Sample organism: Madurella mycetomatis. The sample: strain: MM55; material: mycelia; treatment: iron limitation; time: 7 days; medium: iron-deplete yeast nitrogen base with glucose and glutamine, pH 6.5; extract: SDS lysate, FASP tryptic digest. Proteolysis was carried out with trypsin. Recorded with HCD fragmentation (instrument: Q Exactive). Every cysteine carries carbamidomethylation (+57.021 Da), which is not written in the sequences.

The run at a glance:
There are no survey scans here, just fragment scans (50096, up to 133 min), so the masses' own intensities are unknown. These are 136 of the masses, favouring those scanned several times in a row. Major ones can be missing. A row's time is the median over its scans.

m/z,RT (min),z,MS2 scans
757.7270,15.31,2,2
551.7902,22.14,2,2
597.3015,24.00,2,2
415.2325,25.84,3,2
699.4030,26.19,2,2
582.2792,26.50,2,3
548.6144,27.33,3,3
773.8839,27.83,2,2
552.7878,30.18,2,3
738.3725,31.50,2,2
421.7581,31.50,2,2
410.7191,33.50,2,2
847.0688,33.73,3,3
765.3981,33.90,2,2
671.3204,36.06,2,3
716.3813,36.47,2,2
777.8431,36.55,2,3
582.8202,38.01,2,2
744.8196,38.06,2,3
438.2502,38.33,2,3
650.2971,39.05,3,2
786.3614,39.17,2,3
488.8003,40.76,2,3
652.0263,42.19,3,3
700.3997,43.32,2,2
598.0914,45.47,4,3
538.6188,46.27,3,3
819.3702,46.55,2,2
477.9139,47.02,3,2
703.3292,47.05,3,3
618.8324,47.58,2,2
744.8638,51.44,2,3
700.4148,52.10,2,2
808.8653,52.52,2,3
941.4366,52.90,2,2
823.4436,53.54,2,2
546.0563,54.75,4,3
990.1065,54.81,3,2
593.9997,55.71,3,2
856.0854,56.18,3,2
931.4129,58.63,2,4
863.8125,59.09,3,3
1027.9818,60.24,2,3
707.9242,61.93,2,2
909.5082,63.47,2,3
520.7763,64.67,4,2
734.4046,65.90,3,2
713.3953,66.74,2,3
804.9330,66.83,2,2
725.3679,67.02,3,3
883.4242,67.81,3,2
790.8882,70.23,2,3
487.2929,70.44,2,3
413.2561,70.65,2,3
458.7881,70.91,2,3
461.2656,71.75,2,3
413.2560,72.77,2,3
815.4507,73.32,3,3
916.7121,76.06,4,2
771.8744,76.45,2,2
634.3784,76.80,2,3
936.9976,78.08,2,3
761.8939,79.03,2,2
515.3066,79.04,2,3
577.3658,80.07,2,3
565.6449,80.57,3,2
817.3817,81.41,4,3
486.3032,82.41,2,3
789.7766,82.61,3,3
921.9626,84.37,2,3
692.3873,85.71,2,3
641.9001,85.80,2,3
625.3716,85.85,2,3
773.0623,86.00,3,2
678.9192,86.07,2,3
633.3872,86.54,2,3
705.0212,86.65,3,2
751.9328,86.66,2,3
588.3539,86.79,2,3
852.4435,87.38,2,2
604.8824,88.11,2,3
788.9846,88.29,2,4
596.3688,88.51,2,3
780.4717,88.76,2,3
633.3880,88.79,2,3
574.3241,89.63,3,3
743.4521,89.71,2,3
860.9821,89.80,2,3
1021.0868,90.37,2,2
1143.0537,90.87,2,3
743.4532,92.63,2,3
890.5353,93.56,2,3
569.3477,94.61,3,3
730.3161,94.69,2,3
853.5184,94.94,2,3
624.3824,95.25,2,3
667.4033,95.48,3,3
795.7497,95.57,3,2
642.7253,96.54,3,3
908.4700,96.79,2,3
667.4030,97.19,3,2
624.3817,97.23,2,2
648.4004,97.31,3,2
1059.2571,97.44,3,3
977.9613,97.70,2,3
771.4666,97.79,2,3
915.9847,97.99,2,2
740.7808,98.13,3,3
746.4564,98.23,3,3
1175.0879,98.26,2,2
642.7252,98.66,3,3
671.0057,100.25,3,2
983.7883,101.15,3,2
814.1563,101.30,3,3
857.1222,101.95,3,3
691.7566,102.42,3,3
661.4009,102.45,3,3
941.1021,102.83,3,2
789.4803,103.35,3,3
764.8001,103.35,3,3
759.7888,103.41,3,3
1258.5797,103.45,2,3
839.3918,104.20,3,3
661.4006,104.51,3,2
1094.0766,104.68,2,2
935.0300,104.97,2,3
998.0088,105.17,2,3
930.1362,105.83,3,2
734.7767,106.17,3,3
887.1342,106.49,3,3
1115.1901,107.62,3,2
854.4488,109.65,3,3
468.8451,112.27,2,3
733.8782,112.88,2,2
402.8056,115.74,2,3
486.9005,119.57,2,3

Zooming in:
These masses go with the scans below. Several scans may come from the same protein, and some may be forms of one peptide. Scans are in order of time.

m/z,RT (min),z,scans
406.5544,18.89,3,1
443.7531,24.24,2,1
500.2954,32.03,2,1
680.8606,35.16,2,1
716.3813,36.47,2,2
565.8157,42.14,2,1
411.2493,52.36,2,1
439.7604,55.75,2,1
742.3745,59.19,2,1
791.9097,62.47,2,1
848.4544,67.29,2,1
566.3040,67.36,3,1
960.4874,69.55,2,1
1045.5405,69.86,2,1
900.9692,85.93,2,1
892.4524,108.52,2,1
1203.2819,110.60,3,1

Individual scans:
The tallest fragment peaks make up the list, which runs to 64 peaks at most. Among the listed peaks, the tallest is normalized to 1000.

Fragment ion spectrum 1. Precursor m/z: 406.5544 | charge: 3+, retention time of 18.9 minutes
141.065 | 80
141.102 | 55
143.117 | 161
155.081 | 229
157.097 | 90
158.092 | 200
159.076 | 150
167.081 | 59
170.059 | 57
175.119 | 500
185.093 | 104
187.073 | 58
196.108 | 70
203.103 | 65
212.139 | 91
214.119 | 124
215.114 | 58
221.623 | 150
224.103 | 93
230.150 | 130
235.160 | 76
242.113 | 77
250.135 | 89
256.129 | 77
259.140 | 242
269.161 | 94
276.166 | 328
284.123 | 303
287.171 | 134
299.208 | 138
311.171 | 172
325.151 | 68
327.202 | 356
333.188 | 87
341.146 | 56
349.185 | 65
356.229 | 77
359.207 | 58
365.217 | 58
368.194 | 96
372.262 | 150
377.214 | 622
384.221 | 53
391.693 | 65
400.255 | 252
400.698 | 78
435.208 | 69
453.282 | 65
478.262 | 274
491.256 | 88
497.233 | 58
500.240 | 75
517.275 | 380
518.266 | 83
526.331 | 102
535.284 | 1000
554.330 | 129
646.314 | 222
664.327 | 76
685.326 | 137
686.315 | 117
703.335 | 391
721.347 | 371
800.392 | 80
Shortlist:
- TKGLPGEGTTTR [0.99]
Protein: Mitochondrial phosphate carrier protein (MMYC01_208974, A0A175VVD3)
Peak identities: y(1) at 175.12; y(2) at 276.17; y(3) at 377.21; y(4) at 478.26; y(5) at 535.28; y(6) at 664.33; y(7) at 721.35; b(2) at 230.15; b(3) at 287.17; b(4) at 400.26; b(6) at 554.33; y(1)-NH3 at 158.09; y(2)-NH3 at 259.14; y(3)-H2O at 359.21; y(5)-H2O at 517.28; y(6)-H2O at 646.31; y(7)-H2O at 703.34; y(8)-H2O at 800.39; y(8)-H2O++ at 400.70; b(2)-H2O at 212.14; b(3)-H2O at 269.16; b(7)-H2O++ at 333.19; a(4) at 372.26; a(6) at 526.33; GT-H2O internal at 141.07; PG internal at 155.08; GT internal at 159.08; TT-H2O internal at 185.09; GE internal at 187.07; TT internal at 203.10; PGE internal at 284.12; KGL internal at 299.21; PGEG internal at 341.15

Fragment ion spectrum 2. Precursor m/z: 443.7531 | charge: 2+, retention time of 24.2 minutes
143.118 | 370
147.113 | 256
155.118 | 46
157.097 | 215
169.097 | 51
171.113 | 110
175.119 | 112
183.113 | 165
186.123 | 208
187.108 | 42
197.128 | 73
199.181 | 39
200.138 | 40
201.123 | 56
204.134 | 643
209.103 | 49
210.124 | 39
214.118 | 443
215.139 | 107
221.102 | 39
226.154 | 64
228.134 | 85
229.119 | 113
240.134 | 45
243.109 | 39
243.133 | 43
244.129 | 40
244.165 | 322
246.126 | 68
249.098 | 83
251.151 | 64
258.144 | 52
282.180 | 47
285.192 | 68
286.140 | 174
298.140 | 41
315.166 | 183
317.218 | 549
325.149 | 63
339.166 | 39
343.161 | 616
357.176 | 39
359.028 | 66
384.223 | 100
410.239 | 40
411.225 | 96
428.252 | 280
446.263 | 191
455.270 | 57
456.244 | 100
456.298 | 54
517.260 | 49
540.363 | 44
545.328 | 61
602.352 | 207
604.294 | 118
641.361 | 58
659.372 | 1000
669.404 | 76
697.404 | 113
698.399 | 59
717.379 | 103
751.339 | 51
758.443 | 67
Shortlist:
- GAVGGVEIGK [0.99]
Protein: Mitochondrial phosphate carrier protein (MMYC01_208974, A0A175VVD3)
Peak identities: y(1) at 147.11; y(2) at 204.13; y(3) at 317.22; y(4) at 446.26; y(5) at 545.33; y(6) at 602.35; y(7) at 659.37; y(8) at 758.44; b(3) at 228.13; y(2)-H2O at 186.12; y(2)-NH3 at 187.11; y(4)-H2O at 428.25; y(7)-H2O at 641.36; b(3)-H2O at 210.12; a(3) at 200.14; VGG internal at 214.12; GVE internal at 286.14; GGVE internal at 343.16

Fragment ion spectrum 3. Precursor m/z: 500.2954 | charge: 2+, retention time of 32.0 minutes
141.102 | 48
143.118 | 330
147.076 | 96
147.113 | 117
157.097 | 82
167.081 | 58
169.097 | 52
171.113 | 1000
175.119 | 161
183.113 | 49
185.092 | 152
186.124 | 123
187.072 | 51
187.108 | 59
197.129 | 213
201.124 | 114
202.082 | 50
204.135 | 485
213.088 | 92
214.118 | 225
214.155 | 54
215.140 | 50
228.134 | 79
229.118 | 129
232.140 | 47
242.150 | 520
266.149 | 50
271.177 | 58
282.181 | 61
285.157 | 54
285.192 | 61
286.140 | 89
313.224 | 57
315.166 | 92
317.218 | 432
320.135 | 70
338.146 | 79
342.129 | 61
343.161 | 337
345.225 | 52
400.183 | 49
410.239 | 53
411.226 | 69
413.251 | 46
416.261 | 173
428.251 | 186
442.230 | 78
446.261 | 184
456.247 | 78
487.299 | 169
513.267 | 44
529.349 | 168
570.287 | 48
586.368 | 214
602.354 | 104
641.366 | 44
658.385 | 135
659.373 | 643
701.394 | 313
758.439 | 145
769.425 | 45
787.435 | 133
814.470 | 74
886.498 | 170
Compared with scan 2, this peptide measures about 113.08 Da heavier. Shared peaks include scan 2's y(1), y(2), y(3), y(4), y(6), y(7) and y(8).
Shortlist:
- LGAVGGVEIGK [0.99]
Protein: Mitochondrial phosphate carrier protein (MMYC01_208974, A0A175VVD3)
Peak identities: y(1) at 147.11; y(2) at 204.14; y(3) at 317.22; y(4) at 446.26; y(6) at 602.35; y(7) at 659.37; y(8) at 758.44; y(10) at 886.50; b(2) at 171.11; b(3) at 242.15; y(2)-H2O at 186.12; y(2)-NH3 at 187.11; y(4)-H2O at 428.25; y(7)-H2O at 641.37; a(2) at 143.12; a(3) at 214.16; VG internal at 157.10; VE-CO internal at 201.12; VGG internal at 214.12; GAV internal at 228.13; VE internal at 229.12; GAVG internal at 285.16; GVE internal at 286.14; GGVE internal at 343.16

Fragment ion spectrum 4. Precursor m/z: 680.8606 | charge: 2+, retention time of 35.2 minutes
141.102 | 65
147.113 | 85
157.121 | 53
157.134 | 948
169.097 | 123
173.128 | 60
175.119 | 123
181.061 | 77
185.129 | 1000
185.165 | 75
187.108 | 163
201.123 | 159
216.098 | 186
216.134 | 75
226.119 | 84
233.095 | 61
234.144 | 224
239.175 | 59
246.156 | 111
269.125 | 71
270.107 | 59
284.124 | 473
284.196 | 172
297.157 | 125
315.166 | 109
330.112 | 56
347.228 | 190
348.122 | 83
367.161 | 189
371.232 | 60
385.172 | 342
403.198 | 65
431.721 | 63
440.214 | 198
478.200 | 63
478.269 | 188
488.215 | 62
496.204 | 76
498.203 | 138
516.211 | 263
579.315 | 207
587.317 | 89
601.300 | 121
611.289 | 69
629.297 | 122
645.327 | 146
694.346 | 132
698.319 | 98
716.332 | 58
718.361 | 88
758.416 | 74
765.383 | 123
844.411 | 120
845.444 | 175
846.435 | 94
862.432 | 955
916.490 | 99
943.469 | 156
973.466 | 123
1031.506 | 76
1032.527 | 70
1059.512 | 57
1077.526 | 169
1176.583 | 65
Shortlist:
- AIVSQPADTMLSK [0.99]
Protein: Mitochondrial phosphate carrier protein (MMYC01_208974, A0A175VVD3)
Peak identities: y(1) at 147.11; y(2) at 234.14; y(3) at 347.23; y(4) at 478.27; y(5) at 579.32; y(6) at 694.35; y(7) at 765.38; y(8) at 862.43; y(8)++ at 431.72; y(10) at 1077.53; y(11) at 1176.58; b(2) at 185.13; b(3) at 284.20; b(4) at 371.23; y(2)-H2O at 216.13; y(8)-H2O at 844.41; y(9)-NH3 at 973.47; y(10)-H2O at 1059.51; a(2) at 157.13; PA-CO internal at 141.10; PA internal at 169.10; LS-CO internal at 173.13; VS internal at 187.11; LS internal at 201.12; SQ internal at 216.10; QP internal at 226.12; TM internal at 233.10; PAD internal at 284.12; QPA internal at 297.16; VSQ internal at 315.17; DTM-H2O internal at 330.11; DTM internal at 348.12; PADT internal at 385.17; PADTM internal at 516.21; PADTML internal at 629.30

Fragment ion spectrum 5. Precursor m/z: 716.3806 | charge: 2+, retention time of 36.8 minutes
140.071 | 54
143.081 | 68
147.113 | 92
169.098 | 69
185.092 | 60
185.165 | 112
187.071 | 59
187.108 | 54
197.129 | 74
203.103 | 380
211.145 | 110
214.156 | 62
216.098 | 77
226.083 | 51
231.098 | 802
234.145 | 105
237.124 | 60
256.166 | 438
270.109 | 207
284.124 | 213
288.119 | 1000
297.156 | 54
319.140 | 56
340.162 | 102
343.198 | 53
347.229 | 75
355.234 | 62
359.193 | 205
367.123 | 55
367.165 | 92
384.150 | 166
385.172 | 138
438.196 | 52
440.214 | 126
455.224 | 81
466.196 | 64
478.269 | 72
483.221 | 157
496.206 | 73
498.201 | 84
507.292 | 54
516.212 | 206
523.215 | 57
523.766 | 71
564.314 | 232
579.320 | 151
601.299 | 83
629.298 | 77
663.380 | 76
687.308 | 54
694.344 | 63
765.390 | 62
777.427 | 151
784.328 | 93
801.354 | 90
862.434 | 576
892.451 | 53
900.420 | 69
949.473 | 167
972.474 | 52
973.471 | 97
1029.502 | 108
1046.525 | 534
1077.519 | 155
Compared with scan 4, this peptide measures about 71.04 Da heavier. The peaks in common include that scan's y(1), y(2), y(3), y(4), y(5), y(6), y(8) and y(10). Moved by the same mass: scan 4's b(2) to 256.17 (b(3) here), b(3) to 355.23 (b(4) here).
Shortlist:
- AAIVSQPADTMLSK [0.99]
Protein: Mitochondrial phosphate carrier protein (MMYC01_208974, A0A175VVD3)
Peak identities: y(1) at 147.11; y(2) at 234.15; y(3) at 347.23; y(4) at 478.27; y(5) at 579.32; y(6) at 694.34; y(8) at 862.43; y(10) at 1077.52; b(2) at 143.08; b(3) at 256.17; b(4) at 355.23; y(9)-H2O at 972.47; y(9)-NH3 at 973.47; ADT-H2O internal at 270.11; PAD internal at 284.12; ADT internal at 288.12; QPA internal at 297.16; PADT internal at 385.17; PADTM internal at 516.21; PADTML internal at 629.30

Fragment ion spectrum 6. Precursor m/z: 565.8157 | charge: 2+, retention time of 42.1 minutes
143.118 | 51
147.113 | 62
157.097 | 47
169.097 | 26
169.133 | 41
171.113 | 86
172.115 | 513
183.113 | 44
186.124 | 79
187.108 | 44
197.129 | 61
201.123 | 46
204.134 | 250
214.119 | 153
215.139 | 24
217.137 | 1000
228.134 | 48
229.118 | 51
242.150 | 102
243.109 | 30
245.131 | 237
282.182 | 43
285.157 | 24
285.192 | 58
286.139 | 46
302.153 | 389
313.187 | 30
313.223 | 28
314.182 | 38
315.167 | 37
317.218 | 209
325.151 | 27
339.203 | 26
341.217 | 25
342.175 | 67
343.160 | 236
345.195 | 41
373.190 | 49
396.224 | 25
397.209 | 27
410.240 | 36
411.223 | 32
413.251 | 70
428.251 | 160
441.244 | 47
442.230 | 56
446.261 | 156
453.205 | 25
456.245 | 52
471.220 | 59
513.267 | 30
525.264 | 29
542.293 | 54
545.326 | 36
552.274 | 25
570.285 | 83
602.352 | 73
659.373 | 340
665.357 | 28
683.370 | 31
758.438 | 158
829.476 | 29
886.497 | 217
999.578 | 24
Relative to scan 3, the neutral mass is about 131.04 Da heavier. Recurring here: that scan's y(1), y(2), y(3), y(4), y(6), y(7), y(8) and y(10). Shifted by that mass: that scan's b(2) to 302.15 (b(3) here), b(3) to 373.19 (b(4) here).
Shortlist:
- MLGAVGGVEIGK [0.99]
Protein: Mitochondrial phosphate carrier protein (MMYC01_208974, A0A175VVD3)
Peak identities: y(1) at 147.11; y(2) at 204.13; y(3) at 317.22; y(4) at 446.26; y(5) at 545.33; y(6) at 602.35; y(7) at 659.37; y(8) at 758.44; y(9) at 829.48; y(10) at 886.50; y(11) at 999.58; b(2) at 245.13; b(3) at 302.15; b(4) at 373.19; y(2)-H2O at 186.12; y(2)-NH3 at 187.11; y(4)-H2O at 428.25; a(2) at 217.14; a(4) at 345.20; LG-CO internal at 143.12; VG internal at 157.10; LG internal at 171.11; VE-CO internal at 201.12; VGG internal at 214.12; GAV internal at 228.13; VE internal at 229.12; LGA internal at 242.15; GAVG internal at 285.16; GVE internal at 286.14; VGGV internal at 313.19; LGAV internal at 341.22; GGVE internal at 343.16

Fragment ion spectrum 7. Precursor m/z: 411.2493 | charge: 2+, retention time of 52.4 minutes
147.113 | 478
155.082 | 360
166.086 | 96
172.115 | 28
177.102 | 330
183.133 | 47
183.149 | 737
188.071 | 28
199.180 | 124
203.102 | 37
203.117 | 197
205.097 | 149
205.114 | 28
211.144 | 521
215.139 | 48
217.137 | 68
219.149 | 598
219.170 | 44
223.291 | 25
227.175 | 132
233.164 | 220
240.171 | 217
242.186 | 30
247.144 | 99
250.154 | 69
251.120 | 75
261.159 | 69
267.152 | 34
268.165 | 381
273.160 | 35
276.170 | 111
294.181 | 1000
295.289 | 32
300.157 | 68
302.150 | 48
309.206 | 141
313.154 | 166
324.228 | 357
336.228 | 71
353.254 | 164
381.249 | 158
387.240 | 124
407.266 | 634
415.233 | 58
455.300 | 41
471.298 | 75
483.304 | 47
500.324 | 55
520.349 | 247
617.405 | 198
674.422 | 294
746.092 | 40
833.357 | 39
Shortlist:
- FGPILFK [0.99]
Protein: Mitochondrial phosphate carrier protein (MMYC01_208974, A0A175VVD3)
Peak identities: y(1) at 147.11; y(2) at 294.18; y(3) at 407.27; y(4) at 520.35; y(5) at 617.41; y(5)++ at 309.21; y(6) at 674.42; b(2) at 205.10; b(3) at 302.15; b(4) at 415.23; y(2)-H2O at 276.17; a(2) at 177.10; a(4) at 387.24; GPI internal at 268.17; PIL internal at 324.23; GPIL internal at 381.25; PILF internal at 471.30

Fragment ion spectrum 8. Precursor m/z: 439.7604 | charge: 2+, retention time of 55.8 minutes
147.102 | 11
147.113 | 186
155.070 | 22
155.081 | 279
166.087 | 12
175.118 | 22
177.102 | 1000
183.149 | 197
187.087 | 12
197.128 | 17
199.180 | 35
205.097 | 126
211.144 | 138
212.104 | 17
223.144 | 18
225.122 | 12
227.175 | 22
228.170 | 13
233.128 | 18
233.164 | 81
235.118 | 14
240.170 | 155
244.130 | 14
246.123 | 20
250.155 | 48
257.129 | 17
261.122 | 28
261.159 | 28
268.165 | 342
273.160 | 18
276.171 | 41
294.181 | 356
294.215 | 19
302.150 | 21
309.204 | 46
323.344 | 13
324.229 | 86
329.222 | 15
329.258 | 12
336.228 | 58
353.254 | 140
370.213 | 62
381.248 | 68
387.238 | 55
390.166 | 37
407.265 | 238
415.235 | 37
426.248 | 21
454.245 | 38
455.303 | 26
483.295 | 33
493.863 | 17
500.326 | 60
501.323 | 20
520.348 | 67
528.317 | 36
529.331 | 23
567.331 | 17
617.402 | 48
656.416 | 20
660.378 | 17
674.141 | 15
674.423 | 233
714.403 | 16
Relative to scan 7, this peptide measures about 57.02 Da heavier. Recurring here: scan 7's y(1), y(2), y(3), y(4), y(5), y(5)++ and y(6).
Shortlist:
- GFGPILFK [0.99]
Protein: Mitochondrial phosphate carrier protein (MMYC01_208974, A0A175VVD3)
Peak identities: y(1) at 147.11; y(2) at 294.18; y(3) at 407.27; y(4) at 520.35; y(5) at 617.40; y(5)++ at 309.20; y(6) at 674.42; b(2) at 205.10; y(2)-H2O at 276.17; b(2)-H2O at 187.09; b(5)-H2O at 454.25; b(6)-H2O at 567.33; b(7)-H2O at 714.40; a(2) at 177.10; GP internal at 155.08; PI-CO internal at 183.15; IL-CO internal at 199.18; PI internal at 211.14; IL internal at 227.18; LF-CO internal at 233.16; LF internal at 261.16; GPI internal at 268.17; FGP internal at 302.15; PIL internal at 324.23; GPIL internal at 381.25; FGPI internal at 415.24

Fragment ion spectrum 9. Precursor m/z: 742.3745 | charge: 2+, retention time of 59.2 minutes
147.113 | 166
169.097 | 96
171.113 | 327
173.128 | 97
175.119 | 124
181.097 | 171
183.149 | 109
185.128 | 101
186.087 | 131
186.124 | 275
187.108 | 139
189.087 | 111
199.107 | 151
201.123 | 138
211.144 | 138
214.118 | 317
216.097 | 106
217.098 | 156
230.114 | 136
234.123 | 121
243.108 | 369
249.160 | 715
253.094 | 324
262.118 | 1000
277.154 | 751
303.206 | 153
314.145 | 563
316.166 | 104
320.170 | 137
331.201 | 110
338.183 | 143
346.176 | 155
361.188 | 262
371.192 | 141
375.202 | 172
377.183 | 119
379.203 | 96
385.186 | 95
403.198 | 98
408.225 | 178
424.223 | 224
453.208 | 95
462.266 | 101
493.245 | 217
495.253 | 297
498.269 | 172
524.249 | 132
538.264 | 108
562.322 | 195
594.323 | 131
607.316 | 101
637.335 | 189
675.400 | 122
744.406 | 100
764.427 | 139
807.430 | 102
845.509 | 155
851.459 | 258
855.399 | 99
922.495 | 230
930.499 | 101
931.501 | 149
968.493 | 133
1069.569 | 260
Shortlist:
- SEPTFASGLVSGFGK [0.99]
Protein: Mitochondrial phosphate carrier protein (MMYC01_208974, A0A175VVD3)
Peak identities: y(1) at 147.11; y(4) at 408.23; y(5) at 495.25; y(6) at 594.32; y(8) at 764.43; y(9) at 851.46; y(10) at 922.50; y(11) at 1069.57; y(2)-H2O at 186.12; y(2)-NH3 at 187.11; a(2) at 189.09

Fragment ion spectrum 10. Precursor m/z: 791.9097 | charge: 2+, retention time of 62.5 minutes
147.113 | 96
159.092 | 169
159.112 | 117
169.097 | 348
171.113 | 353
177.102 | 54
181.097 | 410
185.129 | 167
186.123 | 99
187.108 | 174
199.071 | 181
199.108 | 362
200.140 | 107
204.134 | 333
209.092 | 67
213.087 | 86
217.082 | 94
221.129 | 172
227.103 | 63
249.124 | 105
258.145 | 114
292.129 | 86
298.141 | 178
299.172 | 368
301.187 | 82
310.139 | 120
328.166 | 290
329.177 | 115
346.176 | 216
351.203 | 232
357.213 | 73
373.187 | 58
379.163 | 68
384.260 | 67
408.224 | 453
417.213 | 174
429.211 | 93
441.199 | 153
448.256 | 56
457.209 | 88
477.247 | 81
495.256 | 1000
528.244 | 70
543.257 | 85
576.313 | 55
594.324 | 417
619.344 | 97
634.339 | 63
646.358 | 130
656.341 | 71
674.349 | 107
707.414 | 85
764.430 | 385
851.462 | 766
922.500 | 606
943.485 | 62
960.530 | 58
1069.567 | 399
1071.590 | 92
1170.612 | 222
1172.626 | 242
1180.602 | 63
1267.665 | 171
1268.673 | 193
Compared with scan 9, the neutral mass is about 99.07 Da heavier. Recurring here: scan 9's y(1), y(4), y(5), y(6), y(8), y(9), y(10) and y(11).
Shortlist:
- VSEPTFASGLVSGFGK [0.99]
Protein: Mitochondrial phosphate carrier protein (MMYC01_208974, A0A175VVD3)
Peak identities: y(1) at 147.11; y(2) at 204.13; y(3) at 351.20; y(4) at 408.22; y(5) at 495.26; y(6) at 594.32; y(7) at 707.41; y(8) at 764.43; y(9) at 851.46; y(10) at 922.50; y(11) at 1069.57; y(12) at 1170.61; y(13) at 1267.67; y(13)++ at 634.34; b(2) at 187.11; y(2)-H2O at 186.12; y(5)-H2O at 477.25; y(6)-H2O at 576.31; b(2)-H2O at 169.10; b(3)-H2O at 298.14; a(2) at 159.11; GL internal at 171.11; PT-H2O internal at 181.10; SE-H2O internal at 199.07; PT internal at 199.11; EP-H2O internal at 209.09; SE internal at 217.08; TF-CO internal at 221.13; EP internal at 227.10; TF internal at 249.12; SGL internal at 258.15; SGF internal at 292.13; PTF-H2O internal at 328.17; PTF internal at 346.18; SGLV internal at 357.21; PTFA internal at 417.21; y(13) iso1 at 1268.67

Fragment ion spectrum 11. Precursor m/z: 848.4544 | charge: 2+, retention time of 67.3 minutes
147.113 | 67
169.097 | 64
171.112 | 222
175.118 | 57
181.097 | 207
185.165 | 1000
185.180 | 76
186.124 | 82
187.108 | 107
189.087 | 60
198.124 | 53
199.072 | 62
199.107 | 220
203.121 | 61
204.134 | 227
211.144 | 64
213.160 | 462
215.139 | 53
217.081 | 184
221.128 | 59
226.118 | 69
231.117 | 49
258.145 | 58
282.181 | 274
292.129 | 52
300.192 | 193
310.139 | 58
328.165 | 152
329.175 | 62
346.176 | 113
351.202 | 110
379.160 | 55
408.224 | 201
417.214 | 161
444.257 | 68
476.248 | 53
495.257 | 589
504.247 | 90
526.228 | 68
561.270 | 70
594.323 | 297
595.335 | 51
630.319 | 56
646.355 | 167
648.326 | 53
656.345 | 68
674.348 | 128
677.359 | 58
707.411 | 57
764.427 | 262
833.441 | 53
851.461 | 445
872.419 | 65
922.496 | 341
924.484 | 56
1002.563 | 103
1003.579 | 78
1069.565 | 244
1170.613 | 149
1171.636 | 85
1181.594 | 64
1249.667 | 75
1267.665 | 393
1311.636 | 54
Relative to scan 10, this peptide measures about 113.09 Da heavier. The peaks in common include that scan's y(6), y(7), y(8), y(9), y(10), y(11), y(12) and y(13). Shifted by that mass: that scan's b(2) to 300.19 (b(3) here).
Shortlist:
- LVSEPTFASGLVSGFGK [0.99]
Protein: Mitochondrial phosphate carrier protein (MMYC01_208974, A0A175VVD3)
Peak identities: y(1) at 147.11; y(2) at 204.13; y(3) at 351.20; y(4) at 408.22; y(5) at 495.26; y(6) at 594.32; y(7) at 707.41; y(8) at 764.43; y(9) at 851.46; y(10) at 922.50; y(11) at 1069.57; y(12) at 1170.61; y(13) at 1267.67; b(2) at 213.16; b(3) at 300.19; y(2)-H2O at 186.12; y(2)-NH3 at 187.11; b(3)-H2O at 282.18; a(2) at 185.17; GL internal at 171.11; PT-H2O internal at 181.10; SE-CO internal at 189.09; SE-H2O internal at 199.07; PT internal at 199.11; SE internal at 217.08; SGL internal at 258.15; SGF internal at 292.13; PTF-H2O internal at 328.17; PTF internal at 346.18; PTFA internal at 417.21; PTFAS internal at 504.25

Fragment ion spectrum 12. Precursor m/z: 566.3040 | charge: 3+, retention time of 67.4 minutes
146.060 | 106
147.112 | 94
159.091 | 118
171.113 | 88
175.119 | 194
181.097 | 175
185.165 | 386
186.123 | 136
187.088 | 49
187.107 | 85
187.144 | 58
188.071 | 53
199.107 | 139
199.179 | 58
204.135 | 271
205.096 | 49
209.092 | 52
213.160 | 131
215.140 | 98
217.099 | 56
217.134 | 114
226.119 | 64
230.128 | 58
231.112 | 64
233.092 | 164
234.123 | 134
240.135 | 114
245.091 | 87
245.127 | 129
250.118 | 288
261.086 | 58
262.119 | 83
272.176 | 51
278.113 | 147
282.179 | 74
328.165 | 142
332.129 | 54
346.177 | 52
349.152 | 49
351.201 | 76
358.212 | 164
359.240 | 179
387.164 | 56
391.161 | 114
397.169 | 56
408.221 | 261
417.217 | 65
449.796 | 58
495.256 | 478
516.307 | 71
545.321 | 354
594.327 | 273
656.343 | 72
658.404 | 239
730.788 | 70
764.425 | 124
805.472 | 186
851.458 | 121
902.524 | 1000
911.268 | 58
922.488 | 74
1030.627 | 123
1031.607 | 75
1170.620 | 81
Shortlist:
- LVSEPTFASGLVSGFGK picked at isotope +1 [0.99]
Protein: Mitochondrial phosphate carrier protein (MMYC01_208974, A0A175VVD3)
Peak identities: y(1) at 147.11; y(2) at 204.14; y(3) at 351.20; y(4) at 408.22; y(5) at 495.26; y(6) at 594.33; y(8) at 764.43; y(9) at 851.46; y(10) at 922.49; y(12) at 1170.62; b(2) at 213.16; y(2)-H2O at 186.12; y(2)-NH3 at 187.11; b(3)-H2O at 282.18; a(2) at 185.17; GFG internal at 262.12; PTF-H2O internal at 328.17; PTF internal at 346.18; SGFG internal at 349.15

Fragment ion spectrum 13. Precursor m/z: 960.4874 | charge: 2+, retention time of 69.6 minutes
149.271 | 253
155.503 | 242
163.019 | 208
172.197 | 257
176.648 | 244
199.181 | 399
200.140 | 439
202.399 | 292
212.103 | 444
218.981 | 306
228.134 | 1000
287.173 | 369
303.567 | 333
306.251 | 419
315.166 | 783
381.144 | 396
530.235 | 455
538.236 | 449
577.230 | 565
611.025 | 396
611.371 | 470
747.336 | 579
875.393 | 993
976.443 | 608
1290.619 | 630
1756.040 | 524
Shortlist:
- KDMSDGLQTTVNLGSGLIA [0.85]
Protein: Mitochondrial phosphate carrier protein (MMYC01_208974, A0A175VVD3)
Peak identities: b(5) at 577.23; b(7) at 747.34; b(8) at 875.39; b(9) at 976.44; TVN internal at 315.17

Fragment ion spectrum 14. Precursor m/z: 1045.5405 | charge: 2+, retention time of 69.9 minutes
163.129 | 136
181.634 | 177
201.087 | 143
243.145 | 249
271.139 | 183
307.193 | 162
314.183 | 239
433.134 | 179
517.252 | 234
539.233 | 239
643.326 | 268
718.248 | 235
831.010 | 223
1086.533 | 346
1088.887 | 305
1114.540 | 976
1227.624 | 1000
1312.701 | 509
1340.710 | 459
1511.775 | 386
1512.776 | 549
Shortlist:
- GSYTGIGARLFMVGTLTAFQ [0.40]
Protein: Mitochondrial phosphate carrier protein (MMYC01_208974, A0A175VVD3), if the peptide is right
Peak identities: y(10) at 1114.54; y(11) at 1227.62; b(15) at 1511.78; b(15) iso1 at 1512.78

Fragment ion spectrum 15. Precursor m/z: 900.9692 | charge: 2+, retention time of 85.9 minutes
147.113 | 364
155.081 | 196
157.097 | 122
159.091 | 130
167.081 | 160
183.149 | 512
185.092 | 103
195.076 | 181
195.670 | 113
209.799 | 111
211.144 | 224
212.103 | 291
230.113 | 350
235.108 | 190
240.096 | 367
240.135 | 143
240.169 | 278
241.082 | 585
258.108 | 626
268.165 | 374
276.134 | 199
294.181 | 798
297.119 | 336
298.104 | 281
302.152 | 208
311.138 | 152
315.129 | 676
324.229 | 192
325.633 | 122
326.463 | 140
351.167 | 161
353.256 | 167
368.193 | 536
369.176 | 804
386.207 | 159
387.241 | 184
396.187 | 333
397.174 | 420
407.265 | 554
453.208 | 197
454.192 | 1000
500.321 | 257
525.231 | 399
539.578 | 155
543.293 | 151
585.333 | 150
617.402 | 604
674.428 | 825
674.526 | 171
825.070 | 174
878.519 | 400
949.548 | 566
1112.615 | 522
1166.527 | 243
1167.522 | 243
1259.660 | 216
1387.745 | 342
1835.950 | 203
Relative to scan 8, the neutral mass is about 922.42 Da heavier. Shared peaks include scan 8's y(1), y(2), y(3), y(5) and y(6).
Shortlist:
- QEGVGAFYAGFGPILFK [0.99]
Protein: Mitochondrial phosphate carrier protein (MMYC01_208974, A0A175VVD3)
Peak identities: y(1) at 147.11; y(2) at 294.18; y(3) at 407.27; y(5) at 617.40; y(6) at 674.43; y(8) at 878.52; y(9) at 949.55; y(10) at 1112.62; y(13) at 1387.75; b(2) at 258.11; b(3) at 315.13; b(2)-H2O at 240.10; b(2)-NH3 at 241.08; b(3)-H2O at 297.12; b(3)-NH3 at 298.10; b(4)-H2O at 396.19; b(4)-NH3 at 397.17; b(5)-H2O at 453.21; b(5)-NH3 at 454.19; b(6)-NH3 at 525.23; b(12)-H2O at 1166.53; b(12)-NH3 at 1167.52; a(2) at 230.11; GP internal at 155.08; GV internal at 157.10; PI-CO internal at 183.15; PI internal at 211.14; YA internal at 235.11; GPI internal at 268.17; GAF internal at 276.13; FGP internal at 302.15; FY internal at 311.14; PIL internal at 324.23

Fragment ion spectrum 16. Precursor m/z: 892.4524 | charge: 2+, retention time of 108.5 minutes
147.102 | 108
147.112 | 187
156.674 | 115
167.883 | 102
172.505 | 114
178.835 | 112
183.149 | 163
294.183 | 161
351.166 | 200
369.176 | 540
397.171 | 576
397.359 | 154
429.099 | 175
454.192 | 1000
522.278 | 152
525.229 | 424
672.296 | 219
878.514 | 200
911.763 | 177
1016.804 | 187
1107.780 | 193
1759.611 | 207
Against scan 15, this peptide measures about 17.03 Da lighter. Shared peaks include that scan's y(1), y(2) and y(8).
Shortlist:
- [-17.0265]-QEGVGAFYAGFGPILFK [0.90]
Protein: Mitochondrial phosphate carrier protein (MMYC01_208974, A0A175VVD3)
Peak identities: y(1) at 147.11; y(2) at 294.18; y(8) at 878.51; b(4) at 397.17; b(5) at 454.19; b(6) at 525.23; b(7) at 672.30; a(4) at 369.18

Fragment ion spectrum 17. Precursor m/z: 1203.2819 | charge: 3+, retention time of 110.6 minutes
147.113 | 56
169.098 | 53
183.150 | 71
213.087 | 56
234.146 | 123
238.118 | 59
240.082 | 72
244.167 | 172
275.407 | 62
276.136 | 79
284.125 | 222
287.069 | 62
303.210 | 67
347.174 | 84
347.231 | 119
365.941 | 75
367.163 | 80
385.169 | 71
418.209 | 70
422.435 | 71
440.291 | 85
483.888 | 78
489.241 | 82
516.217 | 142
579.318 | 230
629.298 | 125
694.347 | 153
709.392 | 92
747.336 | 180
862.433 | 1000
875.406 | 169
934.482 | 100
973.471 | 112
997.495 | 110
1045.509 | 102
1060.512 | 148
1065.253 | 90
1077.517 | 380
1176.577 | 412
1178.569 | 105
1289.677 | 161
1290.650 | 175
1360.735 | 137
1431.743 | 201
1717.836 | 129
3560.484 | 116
Relative to scan 5, this peptide measures about 2176.08 Da heavier. Shared peaks include that scan's y(1), y(2), y(3), y(5), y(6), y(8) and y(10).
Shortlist:
- KDMSDGLQTTVNLGSGLIAGFAAAIVSQPADTMLSK [0.90]
Protein: Mitochondrial phosphate carrier protein (MMYC01_208974, A0A175VVD3)
Peak identities: y(1) at 147.11; y(2) at 234.15; y(3) at 347.23; y(5) at 579.32; y(6) at 694.35; y(8) at 862.43; y(10) at 1077.52; y(12) at 1289.68; y(13) at 1360.74; y(14) at 1431.74; b(7) at 747.34; b(8) at 875.41; b(11) at 1176.58; b(17) at 1717.84; y(9)-NH3 at 973.47; y(10)-NH3 at 1060.51; a(3) at 347.17; PA internal at 169.10; AGF internal at 276.14; PAD internal at 284.13; PADTM internal at 516.22; PADTML internal at 629.30

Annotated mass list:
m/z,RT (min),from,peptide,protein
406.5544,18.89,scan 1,TKGLPGEGTTTR,Mitochondrial phosphate carrier protein (A0A175VVD3)
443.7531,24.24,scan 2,GAVGGVEIGK,Mitochondrial phosphate carrier protein (A0A175VVD3)
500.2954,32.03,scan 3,LGAVGGVEIGK,Mitochondrial phosphate carrier protein (A0A175VVD3)
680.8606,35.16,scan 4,AIVSQPADTMLSK,Mitochondrial phosphate carrier protein (A0A175VVD3)
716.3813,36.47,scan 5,AAIVSQPADTMLSK,Mitochondrial phosphate carrier protein (A0A175VVD3)
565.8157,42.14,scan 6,MLGAVGGVEIGK,Mitochondrial phosphate carrier protein (A0A175VVD3)
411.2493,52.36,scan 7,FGPILFK,Mitochondrial phosphate carrier protein (A0A175VVD3)
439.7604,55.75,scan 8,GFGPILFK,Mitochondrial phosphate carrier protein (A0A175VVD3)
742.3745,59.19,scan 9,SEPTFASGLVSGFGK,Mitochondrial phosphate carrier protein (A0A175VVD3)
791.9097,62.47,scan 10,VSEPTFASGLVSGFGK,Mitochondrial phosphate carrier protein (A0A175VVD3)
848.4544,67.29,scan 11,LVSEPTFASGLVSGFGK,Mitochondrial phosphate carrier protein (A0A175VVD3)
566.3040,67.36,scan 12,LVSEPTFASGLVSGFGK picked at isotope +1,Mitochondrial phosphate carrier protein (A0A175VVD3)
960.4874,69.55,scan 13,KDMSDGLQTTVNLGSGLIA,Mitochondrial phosphate carrier protein (A0A175VVD3)
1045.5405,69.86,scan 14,GSYTGIGARLFMVGTLTAFQ (only a guess),"Mitochondrial phosphate carrier protein (A0A175VVD3), if the peptide is right"
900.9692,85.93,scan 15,QEGVGAFYAGFGPILFK,Mitochondrial phosphate carrier protein (A0A175VVD3)
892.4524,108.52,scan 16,[-17.0265]-QEGVGAFYAGFGPILFK,Mitochondrial phosphate carrier protein (A0A175VVD3)
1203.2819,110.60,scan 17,KDMSDGLQTTVNLGSGLIAGFAAAIVSQPADTMLSK,Mitochondrial phosphate carrier protein (A0A175VVD3)

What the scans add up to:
- Scans 1, 2, 3, 4, 5, 6, 7, 8, 9, 10, 11, 12, 13, 15, 16 and 17: 14 peptides of Mitochondrial phosphate carrier protein (MMYC01_208974, A0A175VVD3). These scans cover residues 154-170, 174-190, 216-251, 255-266 and 307-318 of its 318 residues. Scan 14 may belong here too.